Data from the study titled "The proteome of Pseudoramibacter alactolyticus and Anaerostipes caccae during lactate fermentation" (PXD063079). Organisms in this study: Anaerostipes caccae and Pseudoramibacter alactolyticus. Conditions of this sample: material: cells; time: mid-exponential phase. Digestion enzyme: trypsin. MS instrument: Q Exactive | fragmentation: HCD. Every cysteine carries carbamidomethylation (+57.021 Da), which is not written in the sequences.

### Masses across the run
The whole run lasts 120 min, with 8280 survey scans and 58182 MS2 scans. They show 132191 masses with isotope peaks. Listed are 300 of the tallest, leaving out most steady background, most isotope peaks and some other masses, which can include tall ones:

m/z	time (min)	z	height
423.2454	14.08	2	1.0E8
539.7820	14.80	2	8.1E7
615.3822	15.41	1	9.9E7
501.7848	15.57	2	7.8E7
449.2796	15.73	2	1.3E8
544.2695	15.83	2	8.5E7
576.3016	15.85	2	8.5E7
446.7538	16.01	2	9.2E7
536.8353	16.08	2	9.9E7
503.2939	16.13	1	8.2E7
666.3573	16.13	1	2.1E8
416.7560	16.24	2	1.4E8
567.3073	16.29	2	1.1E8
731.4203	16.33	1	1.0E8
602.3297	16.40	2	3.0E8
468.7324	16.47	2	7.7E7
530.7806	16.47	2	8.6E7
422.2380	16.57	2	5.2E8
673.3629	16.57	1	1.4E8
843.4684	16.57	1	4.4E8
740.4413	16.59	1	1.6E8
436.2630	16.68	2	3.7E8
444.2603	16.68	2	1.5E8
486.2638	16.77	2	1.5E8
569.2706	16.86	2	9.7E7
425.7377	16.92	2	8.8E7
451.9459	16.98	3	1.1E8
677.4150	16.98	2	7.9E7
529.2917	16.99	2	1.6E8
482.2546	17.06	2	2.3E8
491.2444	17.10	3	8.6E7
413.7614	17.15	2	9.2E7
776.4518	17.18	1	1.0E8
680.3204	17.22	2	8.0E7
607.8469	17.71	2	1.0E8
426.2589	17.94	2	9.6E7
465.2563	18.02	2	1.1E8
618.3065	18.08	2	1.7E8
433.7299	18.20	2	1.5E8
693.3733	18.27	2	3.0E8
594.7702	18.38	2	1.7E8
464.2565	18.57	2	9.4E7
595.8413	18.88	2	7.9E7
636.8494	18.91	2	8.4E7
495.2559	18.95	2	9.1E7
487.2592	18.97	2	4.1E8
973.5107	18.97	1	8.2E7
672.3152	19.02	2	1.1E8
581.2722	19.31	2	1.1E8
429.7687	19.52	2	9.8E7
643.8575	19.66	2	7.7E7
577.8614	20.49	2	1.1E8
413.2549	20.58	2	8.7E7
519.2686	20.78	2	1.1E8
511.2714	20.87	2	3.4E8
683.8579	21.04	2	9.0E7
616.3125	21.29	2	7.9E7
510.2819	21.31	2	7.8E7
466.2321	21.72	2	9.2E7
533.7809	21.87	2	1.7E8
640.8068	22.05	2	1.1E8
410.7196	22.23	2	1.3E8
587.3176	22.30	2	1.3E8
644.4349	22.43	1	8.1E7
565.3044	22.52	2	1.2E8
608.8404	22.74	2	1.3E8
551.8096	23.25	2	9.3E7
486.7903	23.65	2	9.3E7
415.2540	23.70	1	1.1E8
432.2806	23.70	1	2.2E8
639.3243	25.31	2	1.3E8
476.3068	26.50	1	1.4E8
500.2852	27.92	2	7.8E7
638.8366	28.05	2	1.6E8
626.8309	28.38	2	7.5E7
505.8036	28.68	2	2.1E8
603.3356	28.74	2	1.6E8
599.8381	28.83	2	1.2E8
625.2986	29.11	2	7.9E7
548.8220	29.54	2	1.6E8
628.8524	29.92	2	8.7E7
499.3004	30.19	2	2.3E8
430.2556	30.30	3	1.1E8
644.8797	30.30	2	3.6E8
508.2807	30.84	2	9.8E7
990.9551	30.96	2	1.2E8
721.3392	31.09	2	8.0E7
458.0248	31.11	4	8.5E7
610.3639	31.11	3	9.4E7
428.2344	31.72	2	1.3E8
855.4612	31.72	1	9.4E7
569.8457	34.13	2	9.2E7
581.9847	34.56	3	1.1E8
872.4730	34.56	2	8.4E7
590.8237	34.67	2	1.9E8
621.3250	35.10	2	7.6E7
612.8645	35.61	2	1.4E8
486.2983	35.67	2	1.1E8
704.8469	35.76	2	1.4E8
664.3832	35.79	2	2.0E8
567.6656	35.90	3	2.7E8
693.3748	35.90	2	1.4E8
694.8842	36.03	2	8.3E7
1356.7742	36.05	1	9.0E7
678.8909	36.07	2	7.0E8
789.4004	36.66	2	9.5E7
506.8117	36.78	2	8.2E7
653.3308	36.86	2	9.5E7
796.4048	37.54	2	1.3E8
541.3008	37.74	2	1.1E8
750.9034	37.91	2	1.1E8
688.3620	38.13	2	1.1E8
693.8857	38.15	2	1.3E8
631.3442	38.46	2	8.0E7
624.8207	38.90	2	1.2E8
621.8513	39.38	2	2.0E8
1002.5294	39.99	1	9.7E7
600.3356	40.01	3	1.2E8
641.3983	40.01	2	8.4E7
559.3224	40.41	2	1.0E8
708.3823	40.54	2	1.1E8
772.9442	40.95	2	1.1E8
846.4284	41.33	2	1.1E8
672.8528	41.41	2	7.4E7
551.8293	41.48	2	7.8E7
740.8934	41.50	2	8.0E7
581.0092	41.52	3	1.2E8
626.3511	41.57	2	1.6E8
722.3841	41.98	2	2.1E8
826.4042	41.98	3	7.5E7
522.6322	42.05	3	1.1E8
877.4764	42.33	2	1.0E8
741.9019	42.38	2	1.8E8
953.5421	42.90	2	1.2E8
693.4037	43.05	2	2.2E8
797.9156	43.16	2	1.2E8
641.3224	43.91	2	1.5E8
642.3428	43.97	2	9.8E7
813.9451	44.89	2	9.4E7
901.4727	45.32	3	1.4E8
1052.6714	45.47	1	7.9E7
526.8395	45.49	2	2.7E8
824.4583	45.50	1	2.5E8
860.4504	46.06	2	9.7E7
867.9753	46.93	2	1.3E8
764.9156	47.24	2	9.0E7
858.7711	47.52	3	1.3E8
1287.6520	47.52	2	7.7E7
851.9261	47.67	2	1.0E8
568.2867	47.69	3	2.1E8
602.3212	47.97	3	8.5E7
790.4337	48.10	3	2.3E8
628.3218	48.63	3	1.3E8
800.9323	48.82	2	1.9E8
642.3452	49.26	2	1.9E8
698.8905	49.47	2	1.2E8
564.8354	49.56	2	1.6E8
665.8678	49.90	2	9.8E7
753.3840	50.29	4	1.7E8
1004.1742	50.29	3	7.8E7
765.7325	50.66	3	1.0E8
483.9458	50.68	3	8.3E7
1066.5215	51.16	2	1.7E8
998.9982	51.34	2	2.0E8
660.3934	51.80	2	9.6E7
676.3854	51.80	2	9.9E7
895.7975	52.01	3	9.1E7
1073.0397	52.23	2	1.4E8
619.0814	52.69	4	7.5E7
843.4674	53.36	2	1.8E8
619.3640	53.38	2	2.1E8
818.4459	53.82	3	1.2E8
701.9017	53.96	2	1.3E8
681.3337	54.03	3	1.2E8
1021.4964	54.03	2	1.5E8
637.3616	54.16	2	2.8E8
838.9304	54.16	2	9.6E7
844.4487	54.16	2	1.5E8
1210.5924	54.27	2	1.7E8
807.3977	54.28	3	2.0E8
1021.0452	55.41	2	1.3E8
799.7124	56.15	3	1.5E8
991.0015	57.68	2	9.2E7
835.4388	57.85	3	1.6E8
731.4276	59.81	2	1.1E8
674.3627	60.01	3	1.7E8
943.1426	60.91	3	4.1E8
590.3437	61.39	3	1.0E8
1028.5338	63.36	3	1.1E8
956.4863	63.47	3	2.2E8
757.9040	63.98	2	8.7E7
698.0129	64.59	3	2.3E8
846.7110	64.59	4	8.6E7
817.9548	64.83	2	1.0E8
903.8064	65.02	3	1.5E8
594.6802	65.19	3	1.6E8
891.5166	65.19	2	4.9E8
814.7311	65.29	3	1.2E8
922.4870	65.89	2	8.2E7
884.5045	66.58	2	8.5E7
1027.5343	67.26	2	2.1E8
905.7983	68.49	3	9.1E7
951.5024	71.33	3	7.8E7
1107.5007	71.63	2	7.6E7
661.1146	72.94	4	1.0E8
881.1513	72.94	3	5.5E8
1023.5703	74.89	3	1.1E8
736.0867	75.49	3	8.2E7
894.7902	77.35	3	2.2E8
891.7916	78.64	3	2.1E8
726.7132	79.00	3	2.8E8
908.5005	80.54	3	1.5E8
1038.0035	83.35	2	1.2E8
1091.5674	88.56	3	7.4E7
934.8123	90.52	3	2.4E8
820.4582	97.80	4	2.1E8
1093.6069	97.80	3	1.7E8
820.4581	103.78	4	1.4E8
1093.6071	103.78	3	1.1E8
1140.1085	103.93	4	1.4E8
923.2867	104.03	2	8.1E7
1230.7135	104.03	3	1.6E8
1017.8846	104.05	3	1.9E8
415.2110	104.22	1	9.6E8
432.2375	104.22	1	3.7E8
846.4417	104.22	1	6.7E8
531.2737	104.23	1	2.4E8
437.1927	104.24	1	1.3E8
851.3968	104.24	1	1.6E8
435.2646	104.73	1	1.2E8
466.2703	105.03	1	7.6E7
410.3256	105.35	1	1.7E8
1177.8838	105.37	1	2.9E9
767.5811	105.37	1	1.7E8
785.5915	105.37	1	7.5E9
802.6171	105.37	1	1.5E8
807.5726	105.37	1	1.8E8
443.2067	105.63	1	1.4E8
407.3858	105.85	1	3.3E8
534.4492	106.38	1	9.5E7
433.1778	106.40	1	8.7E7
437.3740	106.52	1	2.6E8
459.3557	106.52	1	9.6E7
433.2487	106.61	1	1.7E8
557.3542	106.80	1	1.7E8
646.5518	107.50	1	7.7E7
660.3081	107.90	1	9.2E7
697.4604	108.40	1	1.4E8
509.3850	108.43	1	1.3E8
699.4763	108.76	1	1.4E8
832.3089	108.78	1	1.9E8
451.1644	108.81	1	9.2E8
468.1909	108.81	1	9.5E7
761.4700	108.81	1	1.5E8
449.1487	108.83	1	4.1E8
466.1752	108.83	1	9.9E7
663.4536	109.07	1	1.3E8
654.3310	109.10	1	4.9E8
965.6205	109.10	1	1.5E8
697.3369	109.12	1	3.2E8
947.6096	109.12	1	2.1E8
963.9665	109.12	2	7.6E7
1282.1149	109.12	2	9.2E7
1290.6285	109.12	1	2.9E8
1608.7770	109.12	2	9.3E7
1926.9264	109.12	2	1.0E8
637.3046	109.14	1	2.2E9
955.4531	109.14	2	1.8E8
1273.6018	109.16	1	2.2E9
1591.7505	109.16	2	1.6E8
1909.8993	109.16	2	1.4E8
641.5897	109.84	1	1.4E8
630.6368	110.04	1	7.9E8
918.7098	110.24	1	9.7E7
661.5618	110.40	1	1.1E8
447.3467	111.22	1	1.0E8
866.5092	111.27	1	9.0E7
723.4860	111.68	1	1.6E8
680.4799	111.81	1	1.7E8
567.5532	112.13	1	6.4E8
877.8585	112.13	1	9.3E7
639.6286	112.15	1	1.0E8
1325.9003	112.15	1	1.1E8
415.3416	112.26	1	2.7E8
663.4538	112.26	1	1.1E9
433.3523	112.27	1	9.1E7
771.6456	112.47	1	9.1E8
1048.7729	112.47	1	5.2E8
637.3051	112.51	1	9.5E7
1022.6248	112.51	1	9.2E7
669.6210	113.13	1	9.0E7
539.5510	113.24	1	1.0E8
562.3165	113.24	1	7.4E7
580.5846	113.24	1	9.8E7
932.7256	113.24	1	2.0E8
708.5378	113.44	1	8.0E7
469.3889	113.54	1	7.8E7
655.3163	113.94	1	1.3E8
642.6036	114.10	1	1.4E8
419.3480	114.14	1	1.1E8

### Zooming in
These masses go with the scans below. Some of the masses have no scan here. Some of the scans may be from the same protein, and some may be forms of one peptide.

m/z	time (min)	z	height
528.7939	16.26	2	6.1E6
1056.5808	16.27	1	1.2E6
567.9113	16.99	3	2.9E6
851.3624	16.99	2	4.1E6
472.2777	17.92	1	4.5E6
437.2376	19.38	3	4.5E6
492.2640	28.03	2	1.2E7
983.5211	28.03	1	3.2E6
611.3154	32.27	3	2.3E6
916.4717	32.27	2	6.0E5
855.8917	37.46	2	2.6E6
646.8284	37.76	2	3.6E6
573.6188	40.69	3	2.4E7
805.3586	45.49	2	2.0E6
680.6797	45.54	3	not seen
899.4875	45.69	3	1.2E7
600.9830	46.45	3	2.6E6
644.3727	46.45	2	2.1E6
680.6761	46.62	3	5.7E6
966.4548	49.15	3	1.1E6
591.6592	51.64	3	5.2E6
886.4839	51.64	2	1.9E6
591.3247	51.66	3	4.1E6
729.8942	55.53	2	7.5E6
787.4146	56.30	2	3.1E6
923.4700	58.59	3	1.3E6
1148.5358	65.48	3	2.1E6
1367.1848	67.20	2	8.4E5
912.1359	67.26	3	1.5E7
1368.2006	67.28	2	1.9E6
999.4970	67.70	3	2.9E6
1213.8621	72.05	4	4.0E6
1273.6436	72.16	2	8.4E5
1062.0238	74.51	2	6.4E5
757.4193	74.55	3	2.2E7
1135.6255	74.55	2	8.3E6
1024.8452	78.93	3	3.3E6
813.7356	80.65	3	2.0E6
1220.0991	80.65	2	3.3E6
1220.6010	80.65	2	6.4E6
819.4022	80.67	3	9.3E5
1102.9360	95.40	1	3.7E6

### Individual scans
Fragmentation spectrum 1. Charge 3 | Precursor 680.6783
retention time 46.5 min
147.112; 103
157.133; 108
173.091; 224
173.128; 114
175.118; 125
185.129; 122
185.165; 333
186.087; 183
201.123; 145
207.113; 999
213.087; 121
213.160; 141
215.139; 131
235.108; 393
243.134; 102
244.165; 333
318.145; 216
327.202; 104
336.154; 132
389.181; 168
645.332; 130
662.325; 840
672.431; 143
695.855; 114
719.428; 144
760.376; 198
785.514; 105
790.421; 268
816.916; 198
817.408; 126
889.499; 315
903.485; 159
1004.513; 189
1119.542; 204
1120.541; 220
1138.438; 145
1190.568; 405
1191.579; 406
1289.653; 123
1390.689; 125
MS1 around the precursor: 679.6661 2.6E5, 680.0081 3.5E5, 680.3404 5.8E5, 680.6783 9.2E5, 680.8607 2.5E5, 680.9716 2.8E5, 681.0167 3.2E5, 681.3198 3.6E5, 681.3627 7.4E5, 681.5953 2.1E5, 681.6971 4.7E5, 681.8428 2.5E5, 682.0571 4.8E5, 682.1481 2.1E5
Peptide call: SFTALETVADDVKPENFR selected as M+1
Estimated confidence: 99%
From: Riboflavin biosynthesis protein RibBA (ribB, E6MEE4)
Ions assigned: [(157.133, "internal AL-CO"), (173.091, "internal TA"), (173.128, "internal TV-CO"), (175.118, "y1"), (185.129, "internal AL"), (201.123, "internal TV"), (207.113, "a2"), (215.139, "internal LE-CO"), (235.108, "b2"), (243.134, "internal LE"), (318.145, "b3-H2O"), (336.154, "b3"), (389.181, "b4-H2O"), (645.332, "y11 2+"), (662.325, "y5"), (695.855, "y12 2+"), (760.376, "y13 2+"), (790.421, "y6"), (816.916, "y14 2+"), (889.499, "y7"), (1004.513, "y8"), (1119.542, "y9"), (1120.541, "y9 isotope"), (1190.568, "y10"), (1191.579, "y10 isotope"), (1289.653, "y11"), (1390.689, "y12")]

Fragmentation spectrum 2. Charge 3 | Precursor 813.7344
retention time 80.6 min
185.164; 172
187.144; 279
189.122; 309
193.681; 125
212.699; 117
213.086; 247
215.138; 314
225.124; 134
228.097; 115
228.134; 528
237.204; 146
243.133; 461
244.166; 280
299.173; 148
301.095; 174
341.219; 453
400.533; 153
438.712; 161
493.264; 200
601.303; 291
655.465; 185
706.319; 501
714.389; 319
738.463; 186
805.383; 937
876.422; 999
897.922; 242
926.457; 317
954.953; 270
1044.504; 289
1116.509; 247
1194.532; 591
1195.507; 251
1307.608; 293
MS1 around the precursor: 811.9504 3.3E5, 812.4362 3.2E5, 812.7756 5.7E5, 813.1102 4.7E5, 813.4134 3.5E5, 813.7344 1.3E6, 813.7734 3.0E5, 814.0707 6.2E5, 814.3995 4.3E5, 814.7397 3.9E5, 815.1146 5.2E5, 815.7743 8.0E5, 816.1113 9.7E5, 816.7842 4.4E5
Peptide call: AGNKGYDVACSAIEMINLIETIG
Estimated confidence: 90%
From: 6,7-dimethyl-8-ribityllumazine synthase (ribH, E6MEE5)
Ions assigned: [(189.122, "y2"), (341.219, "internal INL"), (438.712, "b9 2+"), (706.319, "b7"), (805.383, "b8"), (876.422, "b9"), (897.922, "b17 2+"), (1194.532, "b12"), (1307.608, "b13")]

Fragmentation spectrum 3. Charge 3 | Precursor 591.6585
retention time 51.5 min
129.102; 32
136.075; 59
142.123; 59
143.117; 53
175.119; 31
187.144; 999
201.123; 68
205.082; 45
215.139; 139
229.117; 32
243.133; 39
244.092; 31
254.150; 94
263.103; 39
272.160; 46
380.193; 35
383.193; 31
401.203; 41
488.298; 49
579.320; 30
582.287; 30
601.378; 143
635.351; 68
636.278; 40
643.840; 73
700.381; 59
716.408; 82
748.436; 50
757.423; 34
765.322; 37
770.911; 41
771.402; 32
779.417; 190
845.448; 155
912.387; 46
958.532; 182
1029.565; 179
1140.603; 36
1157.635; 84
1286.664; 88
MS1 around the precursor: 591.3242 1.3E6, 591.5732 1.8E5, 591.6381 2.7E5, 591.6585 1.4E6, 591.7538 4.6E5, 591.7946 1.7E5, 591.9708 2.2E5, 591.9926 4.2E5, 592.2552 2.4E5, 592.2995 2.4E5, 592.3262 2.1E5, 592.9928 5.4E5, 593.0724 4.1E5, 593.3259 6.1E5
Peptide call: TIGTIEQALEDLRQGK selected as M+1
Estimated confidence: 99%
From: Riboflavin biosynthesis protein RibBA (ribB, E6MEE4)
Ions assigned: [(129.102, "y1-H2O"), (187.144, "a2"), (201.123, "internal DL-CO"), (215.139, "b2"), (229.117, "internal DL"), (243.133, "internal IE"), (254.150, "b3-H2O"), (272.160, "b3"), (401.203, "internal GTIE"), (488.298, "y4"), (579.320, "y10 2+"), (601.378, "y5"), (643.840, "y11 2+"), (700.381, "y12 2+"), (716.408, "y6"), (770.911, "y14-NH3 2+"), (779.417, "y14 2+"), (845.448, "y7"), (958.532, "y8"), (1029.565, "y9"), (1140.603, "y10-NH3"), (1157.635, "y10"), (1286.664, "y11")]

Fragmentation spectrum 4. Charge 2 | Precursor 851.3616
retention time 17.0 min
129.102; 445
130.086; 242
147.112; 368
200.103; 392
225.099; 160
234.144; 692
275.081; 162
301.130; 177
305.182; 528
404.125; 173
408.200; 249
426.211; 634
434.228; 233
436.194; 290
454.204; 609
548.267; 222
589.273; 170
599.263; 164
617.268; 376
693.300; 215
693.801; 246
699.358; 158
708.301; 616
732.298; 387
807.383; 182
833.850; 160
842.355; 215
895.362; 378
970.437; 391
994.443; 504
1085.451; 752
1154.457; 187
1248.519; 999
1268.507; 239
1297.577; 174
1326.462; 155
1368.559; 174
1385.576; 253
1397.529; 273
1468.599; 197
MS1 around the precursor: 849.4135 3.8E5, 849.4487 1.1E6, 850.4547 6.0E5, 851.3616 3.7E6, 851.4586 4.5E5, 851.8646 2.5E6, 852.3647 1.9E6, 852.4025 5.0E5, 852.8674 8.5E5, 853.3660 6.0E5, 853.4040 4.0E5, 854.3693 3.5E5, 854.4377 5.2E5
Peptide call: GATSHYDYVCNEASK
Estimated confidence: 99%
From: 6,7-dimethyl-8-ribityllumazine synthase (ribH, E6MEE5)
Ions assigned: [(129.102, "y1-H2O"), (130.086, "y1-NH3"), (147.112, "y1"), (225.099, "internal SH"), (234.144, "y2"), (275.081, "internal CN"), (301.130, "internal HY"), (305.182, "y3"), (404.125, "internal CNE"), (426.211, "a5"), (434.228, "y4"), (436.194, "b5-H2O"), (454.204, "b5"), (548.267, "y5"), (589.273, "a6"), (599.263, "b6-H2O"), (617.268, "b6"), (693.300, "y11 2+"), (693.801, "y11 2+ isotope"), (708.301, "y6"), (732.298, "b7"), (842.355, "precursor-H2O 2+"), (895.362, "b8"), (970.437, "y8"), (994.443, "b9"), (1085.451, "y9"), (1154.457, "b10"), (1248.519, "y10"), (1268.507, "b11"), (1368.559, "y11-NH3"), (1385.576, "y11"), (1397.529, "b12"), (1468.599, "b13")]

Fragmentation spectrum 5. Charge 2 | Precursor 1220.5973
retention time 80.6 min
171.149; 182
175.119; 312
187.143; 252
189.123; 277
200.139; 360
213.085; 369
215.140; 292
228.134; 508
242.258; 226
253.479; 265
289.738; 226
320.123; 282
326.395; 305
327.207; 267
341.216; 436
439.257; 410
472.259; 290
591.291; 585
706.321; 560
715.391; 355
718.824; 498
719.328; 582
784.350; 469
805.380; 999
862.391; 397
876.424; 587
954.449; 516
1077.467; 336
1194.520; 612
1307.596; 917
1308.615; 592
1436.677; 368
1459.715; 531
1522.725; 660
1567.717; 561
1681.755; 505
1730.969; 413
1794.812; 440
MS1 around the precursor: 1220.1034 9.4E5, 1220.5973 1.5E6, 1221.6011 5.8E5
Peptide call: AGNKGYDVACSAIEMINLIETIG selected as M+1
Estimated confidence: 99%
From: 6,7-dimethyl-8-ribityllumazine synthase (ribH, E6MEE5)
Ions assigned: [(187.143, "internal TI-CO"), (189.123, "y2"), (200.139, "internal IN-CO"), (215.140, "internal TI"), (228.134, "internal IN"), (341.216, "internal INL"), (472.259, "internal MINL"), (591.291, "b6"), (706.321, "b7"), (718.824, "b14 2+"), (719.328, "b14 2+ isotope"), (784.350, "b15 2+"), (805.380, "b8"), (876.424, "b9"), (954.449, "b18 2+"), (1194.520, "b12"), (1307.596, "b13"), (1567.717, "b15"), (1794.812, "b17")]

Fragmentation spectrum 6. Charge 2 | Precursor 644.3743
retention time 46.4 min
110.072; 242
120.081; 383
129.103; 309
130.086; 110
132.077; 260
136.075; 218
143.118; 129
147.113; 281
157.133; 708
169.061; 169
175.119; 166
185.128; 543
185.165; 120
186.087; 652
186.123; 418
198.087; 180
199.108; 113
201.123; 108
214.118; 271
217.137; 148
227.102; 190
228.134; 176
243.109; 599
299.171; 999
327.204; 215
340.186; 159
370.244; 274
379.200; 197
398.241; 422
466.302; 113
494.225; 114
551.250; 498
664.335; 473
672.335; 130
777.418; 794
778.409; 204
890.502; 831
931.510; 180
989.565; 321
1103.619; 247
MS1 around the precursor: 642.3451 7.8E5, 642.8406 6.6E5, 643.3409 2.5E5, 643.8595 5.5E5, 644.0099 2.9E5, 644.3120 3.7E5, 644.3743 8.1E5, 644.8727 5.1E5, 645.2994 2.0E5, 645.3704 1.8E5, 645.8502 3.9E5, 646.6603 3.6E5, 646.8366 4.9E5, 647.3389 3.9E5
Peptide call: ALNVILLGDTMK
Estimated confidence: 99%
From: Phosphate acetyltransferase (pta, E6MEW4)
Ions assigned: [(129.103, "y1-H2O"), (130.086, "y1-NH3"), (147.113, "y1"), (157.133, "a2"), (185.128, "b2"), (186.123, "internal NV-CO"), (214.118, "internal NV"), (228.134, "internal LN"), (299.171, "b3"), (327.204, "internal LNV"), (370.244, "a4"), (379.200, "y3"), (398.241, "b4"), (494.225, "y4"), (551.250, "y5"), (664.335, "y6"), (777.418, "y7"), (890.502, "y8"), (989.565, "y9"), (1103.619, "y10")]

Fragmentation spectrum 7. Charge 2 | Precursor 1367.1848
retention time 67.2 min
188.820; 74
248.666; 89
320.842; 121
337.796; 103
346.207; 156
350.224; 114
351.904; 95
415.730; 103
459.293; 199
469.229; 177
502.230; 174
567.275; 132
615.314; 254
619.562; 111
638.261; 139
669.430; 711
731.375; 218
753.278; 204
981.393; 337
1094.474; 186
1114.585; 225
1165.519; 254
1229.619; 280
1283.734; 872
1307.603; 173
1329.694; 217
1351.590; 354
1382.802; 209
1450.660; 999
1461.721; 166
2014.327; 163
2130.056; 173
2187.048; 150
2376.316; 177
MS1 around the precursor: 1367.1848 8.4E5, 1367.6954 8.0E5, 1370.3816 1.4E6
Peptide call: HGVNDDDIDIAWVPGAFEIPLIAQK
Estimated confidence: 90%
From: 6,7-dimethyl-8-ribityllumazine synthase (ribH, E6MEE5)
Ions assigned: [(346.207, "y3"), (459.293, "y4"), (502.230, "internal PGAFE"), (615.314, "internal PGAFEI"), (669.430, "y6"), (753.278, "b7"), (981.393, "b9"), (1094.474, "b10"), (1165.519, "b11"), (1283.734, "y12"), (1351.590, "b12"), (1382.802, "y13"), (1450.660, "b13")]

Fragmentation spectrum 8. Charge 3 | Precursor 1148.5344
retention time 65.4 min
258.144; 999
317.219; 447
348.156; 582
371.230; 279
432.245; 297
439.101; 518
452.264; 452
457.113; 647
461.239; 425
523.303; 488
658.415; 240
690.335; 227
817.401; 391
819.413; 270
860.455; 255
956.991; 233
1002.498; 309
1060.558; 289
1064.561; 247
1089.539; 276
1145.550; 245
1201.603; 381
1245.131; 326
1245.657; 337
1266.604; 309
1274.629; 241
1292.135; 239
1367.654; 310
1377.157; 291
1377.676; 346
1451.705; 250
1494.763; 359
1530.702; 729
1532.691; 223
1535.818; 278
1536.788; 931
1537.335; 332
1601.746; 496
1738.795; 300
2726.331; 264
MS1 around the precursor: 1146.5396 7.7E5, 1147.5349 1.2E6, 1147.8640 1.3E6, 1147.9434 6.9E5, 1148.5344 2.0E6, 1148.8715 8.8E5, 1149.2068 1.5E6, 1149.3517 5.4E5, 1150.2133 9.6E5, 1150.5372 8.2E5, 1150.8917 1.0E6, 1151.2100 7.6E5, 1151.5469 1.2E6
Peptide call: no confident match

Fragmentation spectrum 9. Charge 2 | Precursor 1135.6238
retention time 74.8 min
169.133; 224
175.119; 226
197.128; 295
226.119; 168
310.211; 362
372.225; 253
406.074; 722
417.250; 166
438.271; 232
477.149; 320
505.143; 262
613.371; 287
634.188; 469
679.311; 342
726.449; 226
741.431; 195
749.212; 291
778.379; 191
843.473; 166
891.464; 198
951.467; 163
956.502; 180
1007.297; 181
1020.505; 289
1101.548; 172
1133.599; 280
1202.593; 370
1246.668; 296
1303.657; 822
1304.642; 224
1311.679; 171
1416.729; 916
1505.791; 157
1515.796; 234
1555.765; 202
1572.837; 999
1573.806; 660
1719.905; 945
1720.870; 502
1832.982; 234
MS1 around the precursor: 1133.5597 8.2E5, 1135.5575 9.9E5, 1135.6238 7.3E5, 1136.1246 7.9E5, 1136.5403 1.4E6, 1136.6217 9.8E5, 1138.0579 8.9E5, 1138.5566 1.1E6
Peptide call: AGIPVLFGVITTENIEQAIER
Estimated confidence: 99%
From: 6,7-dimethyl-8-ribityllumazine synthase (ribH, E6MEE5)
Ions assigned: [(175.119, "y1"), (310.211, "internal IPV"), (417.250, "y3"), (438.271, "b5"), (613.371, "internal PVLFGV"), (1101.548, "y9"), (1202.593, "y10"), (1303.657, "y11"), (1416.729, "y12"), (1515.796, "y13"), (1572.837, "y14"), (1719.905, "y15"), (1832.982, "y16")]

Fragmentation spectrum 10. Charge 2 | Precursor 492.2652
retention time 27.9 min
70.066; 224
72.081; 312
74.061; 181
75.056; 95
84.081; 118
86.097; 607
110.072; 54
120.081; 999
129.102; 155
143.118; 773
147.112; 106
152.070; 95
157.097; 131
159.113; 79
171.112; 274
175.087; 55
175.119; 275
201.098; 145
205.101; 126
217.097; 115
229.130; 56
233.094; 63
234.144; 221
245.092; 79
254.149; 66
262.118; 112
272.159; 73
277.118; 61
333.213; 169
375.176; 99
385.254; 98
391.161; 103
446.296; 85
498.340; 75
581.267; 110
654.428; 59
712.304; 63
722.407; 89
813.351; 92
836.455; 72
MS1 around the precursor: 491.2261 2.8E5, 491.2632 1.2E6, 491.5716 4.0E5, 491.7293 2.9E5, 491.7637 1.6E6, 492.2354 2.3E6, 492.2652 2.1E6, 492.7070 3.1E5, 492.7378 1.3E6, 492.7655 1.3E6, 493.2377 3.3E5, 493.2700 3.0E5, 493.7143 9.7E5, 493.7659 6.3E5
Peptide call: FNEFIVSK
Estimated confidence: 99%
From: 6,7-dimethyl-8-ribityllumazine synthase (ribH, E6MEE5)
Ions assigned: [(72.081, "imm(V)"), (84.081, "imm(K-NH3)"), (86.097, "imm(L/I)"), (120.081, "imm(F)"), (129.102, "y1-H2O"), (147.112, "y1"), (234.144, "y2"), (245.092, "b2-NH3"), (262.118, "b2"), (277.118, "internal EF"), (333.213, "y3"), (391.161, "b3"), (446.296, "y4"), (722.407, "y6"), (836.455, "y7")]

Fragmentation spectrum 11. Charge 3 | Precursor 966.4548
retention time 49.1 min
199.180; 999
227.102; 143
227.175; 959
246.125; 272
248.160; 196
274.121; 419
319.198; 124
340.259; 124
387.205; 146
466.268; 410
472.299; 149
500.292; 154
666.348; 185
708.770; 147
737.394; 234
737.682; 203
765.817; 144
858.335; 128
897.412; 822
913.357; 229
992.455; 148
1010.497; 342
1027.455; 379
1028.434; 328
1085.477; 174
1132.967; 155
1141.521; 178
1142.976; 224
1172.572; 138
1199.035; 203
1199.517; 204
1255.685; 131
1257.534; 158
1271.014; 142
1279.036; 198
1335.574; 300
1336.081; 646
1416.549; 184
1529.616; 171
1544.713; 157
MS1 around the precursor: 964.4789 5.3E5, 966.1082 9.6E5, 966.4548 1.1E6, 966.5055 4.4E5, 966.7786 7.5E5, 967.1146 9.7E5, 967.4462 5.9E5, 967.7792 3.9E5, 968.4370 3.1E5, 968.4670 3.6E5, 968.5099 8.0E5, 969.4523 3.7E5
Peptide call: IILCIDDPDRENEGDMICAAEFATK selected as M+1
Estimated confidence: 90%
From: Riboflavin biosynthesis protein RibBA (ribB, E6MEE4)
Ions assigned: [(199.180, "a2"), (227.175, "b2"), (246.125, "internal LC-CO"), (248.160, "y2"), (274.121, "internal LC"), (319.198, "y3"), (340.259, "b3"), (387.205, "internal ILC"), (466.268, "y4"), (472.299, "a4"), (500.292, "b4"), (666.348, "y6"), (737.394, "y7"), (897.412, "y8"), (1010.497, "y9"), (1027.455, "y18 2+"), (1141.521, "y10"), (1199.035, "y21 2+"), (1279.036, "y22 2+"), (1335.574, "y23 2+"), (1336.081, "y23 2+ isotope")]

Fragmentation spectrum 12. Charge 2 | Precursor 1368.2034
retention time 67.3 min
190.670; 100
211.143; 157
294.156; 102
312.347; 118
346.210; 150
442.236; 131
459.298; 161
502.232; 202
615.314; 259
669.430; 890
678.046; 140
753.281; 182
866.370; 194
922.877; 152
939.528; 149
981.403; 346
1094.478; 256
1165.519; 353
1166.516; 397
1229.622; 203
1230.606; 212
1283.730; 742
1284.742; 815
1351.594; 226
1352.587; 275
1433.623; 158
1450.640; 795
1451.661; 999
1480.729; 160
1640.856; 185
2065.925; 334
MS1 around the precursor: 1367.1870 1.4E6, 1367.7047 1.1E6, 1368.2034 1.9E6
Peptide call: HGVNDDDIDIAWVPGAFEIPLIAQK selected as M+2
Estimated confidence: 90%
From: 6,7-dimethyl-8-ribityllumazine synthase (ribH, E6MEE5)
Ions assigned: [(211.143, "internal IP"), (294.156, "b3"), (346.210, "y3"), (459.298, "y4"), (502.232, "internal PGAFE"), (615.314, "internal PGAFEI"), (669.430, "y6"), (753.281, "b7"), (866.370, "b8"), (981.403, "b9"), (1094.478, "b10"), (1165.519, "b11"), (1166.516, "b11 isotope"), (1283.730, "y12"), (1284.742, "y12 isotope"), (1351.594, "b12"), (1352.587, "b12 isotope"), (1433.623, "b13-NH3"), (1450.640, "b13")]

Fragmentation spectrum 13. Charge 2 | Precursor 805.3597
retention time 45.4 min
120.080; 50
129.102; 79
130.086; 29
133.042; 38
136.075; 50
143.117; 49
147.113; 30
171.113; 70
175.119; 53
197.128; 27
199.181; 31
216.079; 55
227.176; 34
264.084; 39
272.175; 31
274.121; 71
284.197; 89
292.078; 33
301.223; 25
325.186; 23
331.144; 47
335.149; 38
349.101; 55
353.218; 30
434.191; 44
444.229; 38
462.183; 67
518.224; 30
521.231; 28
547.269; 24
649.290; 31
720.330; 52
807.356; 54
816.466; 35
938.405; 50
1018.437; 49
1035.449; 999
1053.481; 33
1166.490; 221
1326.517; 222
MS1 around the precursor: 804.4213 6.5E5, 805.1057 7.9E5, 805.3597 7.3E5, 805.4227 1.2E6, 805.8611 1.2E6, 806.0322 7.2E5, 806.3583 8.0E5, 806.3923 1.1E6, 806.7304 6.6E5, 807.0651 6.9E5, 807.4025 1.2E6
Peptide call: GLICMPMSAQWCR
Estimated confidence: 99%
From: Riboflavin biosynthesis protein RibBA (ribB, E6MEE4)
Ions assigned: [(133.042, "imm(C(cam))"), (143.117, "a2"), (171.113, "b2"), (175.119, "y1"), (199.181, "internal LI-CO"), (227.176, "internal LI"), (264.084, "internal CM-CO"), (274.121, "internal IC"), (284.197, "b3"), (292.078, "internal CM"), (335.149, "y2"), (444.229, "b4"), (518.224, "y8 2+"), (521.231, "y3"), (649.290, "y4"), (720.330, "y5"), (807.356, "y6"), (938.405, "y7"), (1035.449, "y8"), (1166.490, "y9"), (1326.517, "y10")]

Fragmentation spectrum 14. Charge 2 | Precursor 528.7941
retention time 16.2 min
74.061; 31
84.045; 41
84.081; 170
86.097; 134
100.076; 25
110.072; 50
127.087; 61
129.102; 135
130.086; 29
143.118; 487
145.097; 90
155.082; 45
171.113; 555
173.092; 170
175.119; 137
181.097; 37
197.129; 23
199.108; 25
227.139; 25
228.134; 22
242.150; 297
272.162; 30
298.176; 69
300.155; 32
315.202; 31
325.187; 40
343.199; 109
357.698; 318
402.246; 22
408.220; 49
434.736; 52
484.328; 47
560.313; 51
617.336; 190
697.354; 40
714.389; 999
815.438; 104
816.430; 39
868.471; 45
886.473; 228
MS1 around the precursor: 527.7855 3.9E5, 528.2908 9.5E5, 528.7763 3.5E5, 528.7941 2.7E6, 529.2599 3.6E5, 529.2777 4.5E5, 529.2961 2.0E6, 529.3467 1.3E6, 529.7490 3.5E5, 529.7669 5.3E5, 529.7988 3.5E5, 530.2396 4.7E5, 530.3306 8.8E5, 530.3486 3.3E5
Peptide call: AVATPGGTGAVR
Estimated confidence: 99%
From: Aminotransferase, class I/II (HMP0721_0559, E6MEX6)
Ions assigned: [(74.061, "imm(T)"), (127.087, "internal PG-CO"), (143.118, "a2"), (145.097, "internal AT-CO"), (155.082, "internal PG"), (171.113, "b2"), (173.092, "internal AT"), (175.119, "y1"), (181.097, "internal TP-H2O"), (199.108, "internal TP"), (228.134, "internal GAV"), (242.150, "b3"), (272.162, "internal VAT"), (315.202, "a4"), (325.187, "b4-H2O"), (343.199, "b4"), (357.698, "y8 2+"), (402.246, "y4"), (408.220, "y9 2+"), (434.736, "y10-H2O 2+"), (560.313, "y6"), (617.336, "y7"), (714.389, "y8"), (815.438, "y9"), (868.471, "y10-H2O"), (886.473, "y10")]

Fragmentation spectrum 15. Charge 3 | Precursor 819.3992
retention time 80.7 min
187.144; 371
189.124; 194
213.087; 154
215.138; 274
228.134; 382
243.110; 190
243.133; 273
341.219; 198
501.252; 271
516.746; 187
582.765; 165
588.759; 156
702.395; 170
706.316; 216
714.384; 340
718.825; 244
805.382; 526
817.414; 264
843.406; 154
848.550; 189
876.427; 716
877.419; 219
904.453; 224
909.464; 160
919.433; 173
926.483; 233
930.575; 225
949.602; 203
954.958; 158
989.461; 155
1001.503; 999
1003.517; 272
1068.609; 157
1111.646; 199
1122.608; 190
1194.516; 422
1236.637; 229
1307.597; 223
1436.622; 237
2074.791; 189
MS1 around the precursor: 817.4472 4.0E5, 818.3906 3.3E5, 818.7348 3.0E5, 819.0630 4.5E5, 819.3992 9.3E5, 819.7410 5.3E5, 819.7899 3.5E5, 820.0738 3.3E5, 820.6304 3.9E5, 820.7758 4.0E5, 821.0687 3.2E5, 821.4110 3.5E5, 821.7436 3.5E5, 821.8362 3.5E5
Peptide call: AGNKGYDVACSAIEM(+15.99)INLIETIG selected as M+1
Estimated confidence: 75%
Next best: AGNKGYDVACSAIEM(+15.99)IN(+0.98)LIETIG, 10%
From: 6,7-dimethyl-8-ribityllumazine synthase (ribH, E6MEE5)
Ions assigned for the leading candidate: [(189.124, "y2"), (243.110, "b3"), (341.219, "internal INL"), (588.759, "b12-H2O 2+"), (706.316, "b7"), (718.825, "b14 2+"), (805.382, "b8"), (876.427, "b9"), (1194.516, "b12"), (1307.597, "b13"), (1436.622, "b14")]

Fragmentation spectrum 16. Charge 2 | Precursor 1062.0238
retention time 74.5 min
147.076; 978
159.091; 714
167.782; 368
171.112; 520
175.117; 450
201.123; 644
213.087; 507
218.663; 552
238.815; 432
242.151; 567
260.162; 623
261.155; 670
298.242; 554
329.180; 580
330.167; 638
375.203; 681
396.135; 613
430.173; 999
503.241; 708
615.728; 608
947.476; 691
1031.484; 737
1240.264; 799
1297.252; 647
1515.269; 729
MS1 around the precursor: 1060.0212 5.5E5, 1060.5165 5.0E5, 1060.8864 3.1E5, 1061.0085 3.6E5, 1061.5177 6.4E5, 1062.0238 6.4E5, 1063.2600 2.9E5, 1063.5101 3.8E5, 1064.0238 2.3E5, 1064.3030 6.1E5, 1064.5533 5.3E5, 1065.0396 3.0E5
Peptide call: no peptide assigned

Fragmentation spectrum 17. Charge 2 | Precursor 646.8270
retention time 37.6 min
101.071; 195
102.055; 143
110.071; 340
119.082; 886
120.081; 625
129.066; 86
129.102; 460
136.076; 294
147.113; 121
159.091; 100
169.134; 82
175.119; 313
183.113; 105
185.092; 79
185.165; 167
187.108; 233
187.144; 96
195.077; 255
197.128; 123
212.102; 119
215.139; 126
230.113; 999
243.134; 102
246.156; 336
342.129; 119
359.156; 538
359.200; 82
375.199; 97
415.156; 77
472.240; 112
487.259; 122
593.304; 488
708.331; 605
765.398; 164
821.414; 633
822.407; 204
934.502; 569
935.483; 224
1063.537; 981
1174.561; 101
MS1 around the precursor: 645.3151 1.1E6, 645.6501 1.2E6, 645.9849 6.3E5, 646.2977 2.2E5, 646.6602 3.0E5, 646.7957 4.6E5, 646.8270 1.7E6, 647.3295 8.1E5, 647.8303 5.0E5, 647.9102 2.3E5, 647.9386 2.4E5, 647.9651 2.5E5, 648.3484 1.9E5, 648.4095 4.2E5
Peptide call: TQELLDFAEAR
Estimated confidence: 99%
From: Riboflavin biosynthesis protein RibBA (ribB, E6MEE4)
Ions assigned: [(101.071, "imm(Q)"), (102.055, "imm(E)"), (120.081, "imm(F)"), (175.119, "y1"), (212.102, "b2-H2O"), (215.139, "internal EL-CO"), (230.113, "b2"), (243.134, "internal EL"), (246.156, "y2"), (342.129, "b3-NH3"), (359.156, "b3"), (375.199, "y3"), (472.240, "b4"), (593.304, "y5"), (708.331, "y6"), (821.414, "y7"), (934.502, "y8"), (1063.537, "y9")]

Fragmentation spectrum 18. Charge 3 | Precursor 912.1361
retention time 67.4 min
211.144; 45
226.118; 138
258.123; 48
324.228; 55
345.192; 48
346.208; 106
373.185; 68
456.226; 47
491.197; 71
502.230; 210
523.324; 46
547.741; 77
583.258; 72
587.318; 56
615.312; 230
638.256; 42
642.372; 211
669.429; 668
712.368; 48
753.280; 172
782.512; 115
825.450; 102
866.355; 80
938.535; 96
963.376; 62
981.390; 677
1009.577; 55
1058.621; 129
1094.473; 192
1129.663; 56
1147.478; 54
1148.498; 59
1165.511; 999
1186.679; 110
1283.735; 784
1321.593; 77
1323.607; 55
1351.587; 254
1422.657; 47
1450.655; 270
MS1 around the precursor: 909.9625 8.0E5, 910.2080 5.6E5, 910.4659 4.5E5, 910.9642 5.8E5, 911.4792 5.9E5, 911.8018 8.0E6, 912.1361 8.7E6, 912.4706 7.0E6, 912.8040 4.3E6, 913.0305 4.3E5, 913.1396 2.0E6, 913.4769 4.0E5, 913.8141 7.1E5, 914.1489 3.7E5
Peptide call: HGVNDDDIDIAWVPGAFEIPLIAQK selected as M+1
Estimated confidence: 99%
From: 6,7-dimethyl-8-ribityllumazine synthase (ribH, E6MEE5)
Ions assigned: [(211.144, "internal IP"), (226.118, "internal PGA"), (258.123, "internal AW"), (324.228, "internal IPL"), (346.208, "y3"), (373.185, "internal PGAF"), (491.197, "b9 2+"), (502.230, "internal PGAFE"), (523.324, "internal PLIAQ"), (547.741, "b10 2+"), (583.258, "b11 2+"), (615.312, "internal PGAFEI"), (638.256, "b6"), (642.372, "y12 2+"), (669.429, "y6"), (753.280, "b7"), (782.512, "y7"), (866.355, "b8"), (963.376, "b9-H2O"), (981.390, "b9"), (1058.621, "y9"), (1094.473, "b10"), (1129.663, "y10"), (1165.511, "b11"), (1186.679, "y11"), (1283.735, "y12"), (1351.587, "b12"), (1422.657, "a13"), (1450.655, "b13")]

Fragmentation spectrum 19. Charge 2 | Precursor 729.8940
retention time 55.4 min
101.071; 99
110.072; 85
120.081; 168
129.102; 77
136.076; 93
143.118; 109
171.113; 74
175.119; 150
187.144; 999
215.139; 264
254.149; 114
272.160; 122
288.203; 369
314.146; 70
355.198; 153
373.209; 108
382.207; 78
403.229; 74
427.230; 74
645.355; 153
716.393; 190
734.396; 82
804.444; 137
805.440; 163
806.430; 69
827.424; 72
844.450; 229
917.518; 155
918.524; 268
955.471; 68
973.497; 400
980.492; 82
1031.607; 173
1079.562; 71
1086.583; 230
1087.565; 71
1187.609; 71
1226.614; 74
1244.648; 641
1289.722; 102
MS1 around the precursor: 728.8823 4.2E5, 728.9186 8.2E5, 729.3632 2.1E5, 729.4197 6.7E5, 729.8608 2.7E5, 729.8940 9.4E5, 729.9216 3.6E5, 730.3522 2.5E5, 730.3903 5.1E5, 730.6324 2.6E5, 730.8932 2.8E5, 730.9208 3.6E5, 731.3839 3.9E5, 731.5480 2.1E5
Peptide call: TIGTIEQALEDLR
Estimated confidence: 99%
From: Riboflavin biosynthesis protein RibBA (ribB, E6MEE4)
Ions assigned: [(101.071, "imm(Q)"), (143.118, "internal IG-CO"), (171.113, "internal IG"), (175.119, "y1"), (187.144, "a2"), (215.139, "b2"), (254.149, "b3-H2O"), (272.160, "b3"), (288.203, "y2"), (355.198, "b4-H2O"), (373.209, "b4"), (403.229, "y3"), (645.355, "y5"), (716.393, "y6"), (827.424, "y7-NH3"), (844.450, "y7"), (973.497, "y8"), (1086.583, "y9"), (1244.648, "y11")]

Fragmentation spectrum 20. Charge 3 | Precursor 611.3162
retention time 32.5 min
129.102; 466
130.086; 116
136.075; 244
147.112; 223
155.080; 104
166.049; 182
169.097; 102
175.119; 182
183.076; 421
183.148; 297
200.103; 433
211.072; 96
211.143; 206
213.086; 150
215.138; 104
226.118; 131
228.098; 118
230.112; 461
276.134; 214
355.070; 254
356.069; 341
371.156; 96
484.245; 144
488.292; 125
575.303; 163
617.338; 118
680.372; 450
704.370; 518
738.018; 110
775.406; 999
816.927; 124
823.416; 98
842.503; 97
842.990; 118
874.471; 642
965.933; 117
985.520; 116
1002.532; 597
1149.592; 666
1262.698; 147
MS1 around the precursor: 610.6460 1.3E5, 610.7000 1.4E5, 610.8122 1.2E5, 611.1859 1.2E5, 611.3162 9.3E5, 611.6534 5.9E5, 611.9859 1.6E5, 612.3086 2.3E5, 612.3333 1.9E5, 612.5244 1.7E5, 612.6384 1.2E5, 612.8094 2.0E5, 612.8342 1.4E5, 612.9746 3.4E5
Peptide call: AQGTDPIFQVASEANKR
Estimated confidence: 99%
From: Aminotransferase, class I/II (HMP0721_0559, E6MEX6)
Ions assigned: [(175.119, "y1"), (183.076, "b2-NH3"), (183.148, "internal PI-CO"), (200.103, "b2"), (211.143, "internal PI"), (213.086, "internal DP"), (276.134, "internal FQ"), (371.156, "internal GTDP"), (488.292, "y4"), (575.303, "y10 2+"), (617.338, "y5"), (680.372, "y12 2+"), (704.370, "y6"), (775.406, "y7"), (816.927, "y15 2+"), (874.471, "y8"), (1002.532, "y9"), (1149.592, "y10"), (1262.698, "y11")]

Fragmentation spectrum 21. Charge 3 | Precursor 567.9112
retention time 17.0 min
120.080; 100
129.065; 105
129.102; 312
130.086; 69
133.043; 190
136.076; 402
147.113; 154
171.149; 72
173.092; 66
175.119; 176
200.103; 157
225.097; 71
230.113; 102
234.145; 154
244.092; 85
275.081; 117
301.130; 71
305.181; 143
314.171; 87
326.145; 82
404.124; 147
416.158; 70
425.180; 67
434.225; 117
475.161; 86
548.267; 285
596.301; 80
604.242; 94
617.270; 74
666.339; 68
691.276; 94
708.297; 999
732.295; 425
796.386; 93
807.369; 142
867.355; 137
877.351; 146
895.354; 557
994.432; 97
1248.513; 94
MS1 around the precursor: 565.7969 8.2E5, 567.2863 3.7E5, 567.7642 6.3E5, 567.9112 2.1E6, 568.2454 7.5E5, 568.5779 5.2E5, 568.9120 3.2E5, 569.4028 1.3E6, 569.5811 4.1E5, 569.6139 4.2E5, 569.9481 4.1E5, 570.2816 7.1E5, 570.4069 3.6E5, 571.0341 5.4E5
Same neutral mass as scan 4, at another charge and at about the same time. The peaks in common include that scan's b9, y1, y2, y3, y4, y5, y6 and y10.
Peptide call: GATSHYDYVCNEASK
Estimated confidence: 99%
From: 6,7-dimethyl-8-ribityllumazine synthase (ribH, E6MEE5)
Ions assigned: [(129.065, "b2"), (129.102, "y1-H2O"), (130.086, "y1-NH3"), (133.043, "imm(C(cam))"), (136.076, "imm(Y)"), (147.113, "y1"), (173.092, "internal AT"), (225.097, "internal SH"), (230.113, "b3"), (234.145, "y2"), (244.092, "internal NE"), (275.081, "internal CN"), (301.130, "internal HY"), (305.181, "y3"), (326.145, "internal TSH"), (404.124, "internal CNE"), (416.158, "internal HYD"), (434.225, "y4"), (475.161, "internal CNEA"), (548.267, "y5"), (617.270, "b6"), (691.276, "y6-NH3"), (708.297, "y6"), (732.295, "b7"), (807.369, "y7"), (877.351, "b8-H2O"), (895.354, "b8"), (994.432, "b9"), (1248.513, "y10")]

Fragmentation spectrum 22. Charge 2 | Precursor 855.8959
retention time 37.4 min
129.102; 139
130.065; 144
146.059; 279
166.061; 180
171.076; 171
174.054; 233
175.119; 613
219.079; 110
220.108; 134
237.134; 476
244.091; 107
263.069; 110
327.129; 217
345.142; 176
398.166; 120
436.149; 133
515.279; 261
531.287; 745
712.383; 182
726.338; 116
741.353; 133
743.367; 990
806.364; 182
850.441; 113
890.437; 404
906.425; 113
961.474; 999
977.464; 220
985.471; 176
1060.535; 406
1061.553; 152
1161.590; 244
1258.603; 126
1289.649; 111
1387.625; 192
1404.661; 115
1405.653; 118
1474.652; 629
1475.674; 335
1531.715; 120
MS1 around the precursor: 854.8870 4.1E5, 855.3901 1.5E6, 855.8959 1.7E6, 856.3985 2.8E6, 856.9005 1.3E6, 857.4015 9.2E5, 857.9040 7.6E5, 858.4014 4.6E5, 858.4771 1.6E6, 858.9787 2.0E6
Peptide call: VHSECLTGDVFGSFR
Estimated confidence: 95%
From: Riboflavin biosynthesis protein RibBA (ribB, E6MEE4)
Ions assigned: [(175.119, "y1"), (237.134, "b2"), (712.383, "y6"), (726.338, "b6"), (806.364, "y14 2+"), (985.471, "y9"), (1258.603, "y11"), (1387.625, "y12"), (1474.652, "y13")]

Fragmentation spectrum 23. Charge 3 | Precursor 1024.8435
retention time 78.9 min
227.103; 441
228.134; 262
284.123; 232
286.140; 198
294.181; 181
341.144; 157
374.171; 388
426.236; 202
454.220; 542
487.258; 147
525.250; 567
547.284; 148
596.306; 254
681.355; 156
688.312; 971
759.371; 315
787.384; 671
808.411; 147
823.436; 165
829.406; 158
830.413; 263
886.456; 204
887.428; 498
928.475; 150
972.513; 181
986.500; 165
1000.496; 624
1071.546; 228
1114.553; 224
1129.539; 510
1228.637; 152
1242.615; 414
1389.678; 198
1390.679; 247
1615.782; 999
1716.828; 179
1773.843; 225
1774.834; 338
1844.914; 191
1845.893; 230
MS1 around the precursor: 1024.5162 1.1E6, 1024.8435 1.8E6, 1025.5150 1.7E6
Peptide call: NIPDAGIAAYAGIAGTPEFLENVVYACFK selected as M+1
Estimated confidence: 99%
From: Aminotransferase, class I/II (HMP0721_0559, E6MEX6)
Ions assigned: [(227.103, "internal PE"), (228.134, "b2"), (284.123, "internal PDA"), (294.181, "y2"), (341.144, "internal PDAG"), (374.171, "internal PEF"), (454.220, "y3"), (487.258, "internal PEFL"), (525.250, "y4"), (681.355, "b7"), (688.312, "y5"), (787.384, "y6"), (808.411, "y13 2+"), (823.436, "b9"), (886.456, "y7"), (887.428, "y15 2+"), (986.500, "b10"), (1000.496, "y8"), (1114.553, "b12"), (1129.539, "y9"), (1242.615, "y10"), (1389.678, "y11"), (1390.679, "y11 isotope"), (1615.782, "y13"), (1716.828, "y14"), (1773.843, "y15"), (1774.834, "y15 isotope"), (1844.914, "y16")]

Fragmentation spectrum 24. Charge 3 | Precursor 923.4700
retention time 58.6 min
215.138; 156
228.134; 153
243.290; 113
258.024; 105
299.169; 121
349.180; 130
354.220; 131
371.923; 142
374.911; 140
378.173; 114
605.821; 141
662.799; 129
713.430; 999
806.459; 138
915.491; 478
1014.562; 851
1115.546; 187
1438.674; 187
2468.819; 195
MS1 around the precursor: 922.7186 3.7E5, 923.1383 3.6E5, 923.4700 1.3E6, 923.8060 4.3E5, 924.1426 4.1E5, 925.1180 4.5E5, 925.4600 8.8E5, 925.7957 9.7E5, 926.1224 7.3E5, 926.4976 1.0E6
Peptide call: GTWSN(+0.98)GTHVAQTTLANIVSDPTLLNR selected as M+1
Estimated confidence: 50%
Next best: GTWSNGTHVAQTTLAN(+0.98)IVSDPTLLNR selected as M+1, 5%
From: Aminotransferase, class I/II (HMP0721_0559, E6MEX6), if the peptide is right
Ions assigned for the leading candidate: [(215.138, "internal TL"), (228.134, "internal NI"), (299.169, "internal VAQ"), (662.799, "b13-H2O 2+"), (713.430, "y6"), (915.491, "y8"), (1014.562, "y9"), (1438.674, "b14-NH3")]

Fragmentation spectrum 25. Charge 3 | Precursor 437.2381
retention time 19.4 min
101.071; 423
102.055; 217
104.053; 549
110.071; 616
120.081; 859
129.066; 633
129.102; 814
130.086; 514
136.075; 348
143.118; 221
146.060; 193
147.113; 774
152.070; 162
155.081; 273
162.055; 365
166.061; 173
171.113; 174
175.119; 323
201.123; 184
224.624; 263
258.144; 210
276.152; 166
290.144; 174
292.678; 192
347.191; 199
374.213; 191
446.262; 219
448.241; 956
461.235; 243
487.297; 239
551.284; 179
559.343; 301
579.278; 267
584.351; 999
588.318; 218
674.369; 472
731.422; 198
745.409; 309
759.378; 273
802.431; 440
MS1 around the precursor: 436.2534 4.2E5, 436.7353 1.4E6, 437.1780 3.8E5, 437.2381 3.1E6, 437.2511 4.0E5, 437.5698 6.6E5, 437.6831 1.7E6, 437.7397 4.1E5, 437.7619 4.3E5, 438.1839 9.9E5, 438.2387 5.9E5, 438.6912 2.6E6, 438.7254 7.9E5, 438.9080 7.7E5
Peptide call: RPGHMFPLQAR
Estimated confidence: 99%
From: Riboflavin biosynthesis protein RibBA (ribB, E6MEE4)
Ions assigned: [(101.071, "imm(Q)"), (104.053, "imm(M)"), (110.071, "imm(H)"), (120.081, "imm(F)"), (155.081, "internal PG"), (175.119, "y1"), (224.624, "b4 2+"), (290.144, "b5 2+"), (292.678, "y5 2+"), (374.213, "y3"), (448.241, "b4"), (487.297, "y4"), (551.284, "a5"), (579.278, "b5"), (584.351, "y5"), (731.422, "y6")]

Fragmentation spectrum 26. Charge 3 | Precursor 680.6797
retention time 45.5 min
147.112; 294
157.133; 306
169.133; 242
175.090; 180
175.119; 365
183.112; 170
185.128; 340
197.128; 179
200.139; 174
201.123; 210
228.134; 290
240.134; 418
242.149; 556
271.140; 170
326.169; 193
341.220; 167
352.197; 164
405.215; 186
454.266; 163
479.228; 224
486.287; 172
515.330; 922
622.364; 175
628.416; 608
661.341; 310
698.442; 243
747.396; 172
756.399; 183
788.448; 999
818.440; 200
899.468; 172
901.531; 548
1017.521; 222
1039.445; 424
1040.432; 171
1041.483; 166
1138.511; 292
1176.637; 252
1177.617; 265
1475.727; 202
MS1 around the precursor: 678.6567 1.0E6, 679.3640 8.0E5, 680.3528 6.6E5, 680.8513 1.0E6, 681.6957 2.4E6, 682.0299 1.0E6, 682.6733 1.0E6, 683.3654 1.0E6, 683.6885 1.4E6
Peptide call: MAETEKYDAVICLGAVIR selected as M+1
Estimated confidence: 90%
From: 6,7-dimethyl-8-ribityllumazine synthase (ribH, E6MEE5)
Ions assigned: [(175.090, "a2"), (175.119, "y1"), (228.134, "internal GAV"), (242.149, "internal LGA"), (341.220, "internal LGAV"), (515.330, "y5"), (628.416, "y6"), (788.448, "y7"), (901.531, "y8"), (1039.445, "b9"), (1138.511, "b10")]

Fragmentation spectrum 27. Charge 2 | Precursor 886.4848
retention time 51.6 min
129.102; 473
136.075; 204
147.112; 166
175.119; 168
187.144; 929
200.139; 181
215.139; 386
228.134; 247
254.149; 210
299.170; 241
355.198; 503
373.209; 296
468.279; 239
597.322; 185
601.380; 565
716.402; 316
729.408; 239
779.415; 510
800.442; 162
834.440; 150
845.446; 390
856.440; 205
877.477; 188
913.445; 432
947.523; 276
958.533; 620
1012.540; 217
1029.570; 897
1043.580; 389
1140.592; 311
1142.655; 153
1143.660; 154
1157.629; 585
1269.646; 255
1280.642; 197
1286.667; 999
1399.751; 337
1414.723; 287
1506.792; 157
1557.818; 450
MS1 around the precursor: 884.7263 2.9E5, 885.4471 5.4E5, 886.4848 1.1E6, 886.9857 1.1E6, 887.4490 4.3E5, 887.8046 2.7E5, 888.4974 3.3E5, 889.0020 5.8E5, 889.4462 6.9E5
Against scan 19, the neutral mass is about 313.18 Da heavier. Shared peaks include scan 19's b2 and b4. Shifted by that mass: that scan's y2 to 601.380 (y5 here), y3 to 716.402 (y6 here), y5 to 958.533 (y8 here), y6 to 1029.570 (y9 here), y7 to 1157.629 (y10 here).
Peptide call: TIGTIEQALEDLRQGK
Estimated confidence: 99%
From: Riboflavin biosynthesis protein RibBA (ribB, E6MEE4)
Ions assigned: [(129.102, "y1-H2O"), (147.112, "y1"), (187.144, "a2"), (215.139, "b2"), (254.149, "b3-H2O"), (355.198, "b4-H2O"), (373.209, "b4"), (468.279, "b5-H2O"), (597.322, "b6-H2O"), (601.380, "y5"), (716.402, "y6"), (779.415, "y14 2+"), (845.446, "y7"), (877.477, "precursor-H2O 2+"), (958.533, "y8"), (1012.540, "y9-NH3"), (1029.570, "y9"), (1140.592, "y10-NH3"), (1157.629, "y10"), (1269.646, "y11-NH3"), (1286.667, "y11"), (1399.751, "y12"), (1557.818, "y14")]

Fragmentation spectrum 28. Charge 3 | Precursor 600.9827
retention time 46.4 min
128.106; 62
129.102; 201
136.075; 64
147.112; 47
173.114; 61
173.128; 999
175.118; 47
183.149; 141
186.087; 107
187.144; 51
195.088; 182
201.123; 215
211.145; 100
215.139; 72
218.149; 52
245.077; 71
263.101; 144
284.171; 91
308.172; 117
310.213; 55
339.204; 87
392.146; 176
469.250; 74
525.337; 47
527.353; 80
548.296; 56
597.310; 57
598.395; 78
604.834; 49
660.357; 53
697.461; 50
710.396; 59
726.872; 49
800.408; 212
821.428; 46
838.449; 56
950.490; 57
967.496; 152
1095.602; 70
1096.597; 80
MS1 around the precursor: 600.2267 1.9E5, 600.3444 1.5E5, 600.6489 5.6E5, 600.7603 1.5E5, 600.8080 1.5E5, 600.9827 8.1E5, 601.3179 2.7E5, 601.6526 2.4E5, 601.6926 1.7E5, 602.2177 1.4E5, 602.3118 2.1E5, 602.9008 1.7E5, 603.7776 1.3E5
Peptide call: SIFDELKEQLQANHK selected as M+1
Estimated confidence: 99%
From: Phosphate acetyltransferase (pta, E6MEW4)
Ions assigned: [(129.102, "y1-H2O"), (147.112, "y1"), (173.128, "a2"), (186.087, "internal AN"), (201.123, "b2"), (245.077, "internal DE"), (263.101, "internal FD"), (284.171, "y2"), (392.146, "internal FDE"), (469.250, "y4"), (548.296, "y9 2+"), (597.310, "y5"), (604.834, "y10 2+"), (660.357, "y11-H2O 2+"), (710.396, "y6"), (726.872, "y12 2+"), (800.408, "y13 2+"), (821.428, "y7-NH3"), (838.449, "y7"), (967.496, "y8"), (1095.602, "y9"), (1096.597, "y9 isotope")]

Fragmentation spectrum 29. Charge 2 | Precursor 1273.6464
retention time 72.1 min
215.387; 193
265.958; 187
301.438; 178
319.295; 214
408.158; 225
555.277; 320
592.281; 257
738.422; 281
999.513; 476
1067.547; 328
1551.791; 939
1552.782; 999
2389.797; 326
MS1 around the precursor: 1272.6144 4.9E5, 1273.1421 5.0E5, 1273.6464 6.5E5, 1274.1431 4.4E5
Peptide call: AFMELLTGMPENVLPLYAYSASK selected as M+1
Estimated confidence: 60%
From: Aminotransferase, class I/II (HMP0721_0559, E6MEX6), if the peptide is right
Ions assigned: [(408.158, "internal FME"), (555.277, "y5"), (592.281, "b5"), (999.513, "y9"), (1551.791, "y14"), (1552.782, "y14 isotope")]

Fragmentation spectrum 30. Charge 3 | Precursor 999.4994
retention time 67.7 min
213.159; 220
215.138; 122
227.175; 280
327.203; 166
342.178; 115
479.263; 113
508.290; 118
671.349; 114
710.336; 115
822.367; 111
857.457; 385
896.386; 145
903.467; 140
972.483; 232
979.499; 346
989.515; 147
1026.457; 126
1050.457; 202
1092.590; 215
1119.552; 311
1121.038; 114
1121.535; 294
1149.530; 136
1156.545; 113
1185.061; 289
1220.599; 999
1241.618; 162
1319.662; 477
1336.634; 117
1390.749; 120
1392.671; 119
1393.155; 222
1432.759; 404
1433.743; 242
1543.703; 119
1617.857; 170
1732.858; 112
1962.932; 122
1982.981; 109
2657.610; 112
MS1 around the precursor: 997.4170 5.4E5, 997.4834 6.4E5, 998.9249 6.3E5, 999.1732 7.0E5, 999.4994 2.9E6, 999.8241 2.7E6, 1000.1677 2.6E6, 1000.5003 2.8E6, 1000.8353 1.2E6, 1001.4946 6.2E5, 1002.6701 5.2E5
Peptide call: VINSTLGAFMDDDGKLVTFDSVYSVFR
Estimated confidence: 99%
From: Aminotransferase, class I/II (HMP0721_0559, E6MEX6)
Ions assigned: [(213.159, "b2"), (215.138, "internal TL"), (327.203, "b3"), (508.290, "y4"), (671.349, "y5"), (857.457, "y7"), (972.483, "y8"), (1119.552, "y9"), (1121.038, "y19 2+"), (1121.535, "y19 2+ isotope"), (1156.545, "y20 2+"), (1185.061, "y21 2+"), (1220.599, "y10"), (1241.618, "y22 2+"), (1319.662, "y11"), (1392.671, "y25 2+"), (1432.759, "y12"), (1617.857, "y14"), (1732.858, "y15"), (1962.932, "y17")]

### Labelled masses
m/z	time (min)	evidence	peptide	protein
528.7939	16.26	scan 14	AVATPGGTGAVR	Aminotransferase, class I/II (E6MEX6)
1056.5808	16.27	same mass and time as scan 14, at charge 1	AVATPGGTGAVR	Aminotransferase, class I/II (E6MEX6)
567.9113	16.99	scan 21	GATSHYDYVCNEASK	ribH
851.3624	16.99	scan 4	GATSHYDYVCNEASK	ribH
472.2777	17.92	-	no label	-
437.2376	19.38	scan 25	RPGHMFPLQAR	ribB
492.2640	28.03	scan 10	FNEFIVSK	ribH
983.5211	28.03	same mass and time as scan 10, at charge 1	FNEFIVSK	ribH
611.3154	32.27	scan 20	AQGTDPIFQVASEANKR	Aminotransferase, class I/II (E6MEX6)
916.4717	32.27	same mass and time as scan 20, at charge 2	AQGTDPIFQVASEANKR	Aminotransferase, class I/II (E6MEX6)
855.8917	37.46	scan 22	VHSECLTGDVFGSFR	ribB
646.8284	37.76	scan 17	TQELLDFAEAR	ribB
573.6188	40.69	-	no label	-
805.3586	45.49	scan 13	GLICMPMSAQWCR	ribB
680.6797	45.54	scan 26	MAETEKYDAVICLGAVIR selected as M+1	ribH
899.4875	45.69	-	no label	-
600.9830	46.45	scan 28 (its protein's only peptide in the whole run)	SIFDELKEQLQANHK selected as M+1	pta (rests on one peptide)
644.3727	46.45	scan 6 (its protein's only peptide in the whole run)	ALNVILLGDTMK	pta (rests on one peptide)
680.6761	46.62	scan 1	SFTALETVADDVKPENFR selected as M+1	ribB
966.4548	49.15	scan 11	IILCIDDPDRENEGDMICAAEFATK selected as M+1	ribB
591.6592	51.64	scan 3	TIGTIEQALEDLRQGK selected as M+1	ribB
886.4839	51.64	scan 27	TIGTIEQALEDLRQGK	ribB
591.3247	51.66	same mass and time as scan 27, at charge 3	TIGTIEQALEDLRQGK	ribB
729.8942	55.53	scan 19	TIGTIEQALEDLR	ribB
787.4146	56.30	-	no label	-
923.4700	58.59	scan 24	GTWSN(+0.98)GTHVAQTTLANIVSDPTLLNR selected as M+1 (only a guess)	Aminotransferase, class I/II (E6MEX6), if the peptide is right
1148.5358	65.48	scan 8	no label	-
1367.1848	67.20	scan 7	HGVNDDDIDIAWVPGAFEIPLIAQK	ribH
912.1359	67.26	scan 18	HGVNDDDIDIAWVPGAFEIPLIAQK selected as M+1	ribH
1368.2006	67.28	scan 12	HGVNDDDIDIAWVPGAFEIPLIAQK selected as M+2	ribH
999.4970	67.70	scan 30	VINSTLGAFMDDDGKLVTFDSVYSVFR	Aminotransferase, class I/II (E6MEX6)
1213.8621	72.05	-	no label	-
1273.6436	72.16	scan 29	AFMELLTGMPENVLPLYAYSASK selected as M+1 (uncertain)	Aminotransferase, class I/II (E6MEX6), if the peptide is right
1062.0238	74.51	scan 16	no label	-
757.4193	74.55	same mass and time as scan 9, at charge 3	AGIPVLFGVITTENIEQAIER	ribH
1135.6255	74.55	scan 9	AGIPVLFGVITTENIEQAIER	ribH
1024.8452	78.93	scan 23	NIPDAGIAAYAGIAGTPEFLENVVYACFK selected as M+1	Aminotransferase, class I/II (E6MEX6)
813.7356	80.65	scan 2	AGNKGYDVACSAIEMINLIETIG	ribH
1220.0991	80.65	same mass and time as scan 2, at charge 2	AGNKGYDVACSAIEMINLIETIG	ribH
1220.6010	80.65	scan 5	AGNKGYDVACSAIEMINLIETIG selected as M+1	ribH
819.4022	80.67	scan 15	AGNKGYDVACSAIEM(+15.99)INLIETIG selected as M+1 (uncertain)	ribH
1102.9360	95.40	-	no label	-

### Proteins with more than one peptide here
- Scans 1, 3, 11, 13, 17, 19, 22, 25 and 27: 8 peptides of Riboflavin biosynthesis protein RibBA (ribB, E6MEE4). These scans cover residues 4-44, 56-68, 106-134, 176-186 and 254-268 of its 419 residues.
- Scans 2, 4, 5, 7, 9, 10, 12, 15, 18, 21 and 26: 6 peptides of 6,7-dimethyl-8-ribityllumazine synthase (ribH, E6MEE5). These scans cover residues 22-29, 41-98, 107-127 and 132-154 of its 154 residues.
- Scans 6 and 28: 2 peptides of Phosphate acetyltransferase (pta, E6MEW4). These scans cover residues 2-16 and 40-51 of its 340 residues.
- Scans 14, 20, 23 and 30: 4 peptides of Aminotransferase, class I/II (HMP0721_0559, E6MEX6). These scans cover residues 17-33, 42-97 and 107-118 of its 420 residues. Scans 24 and 29 may belong here too.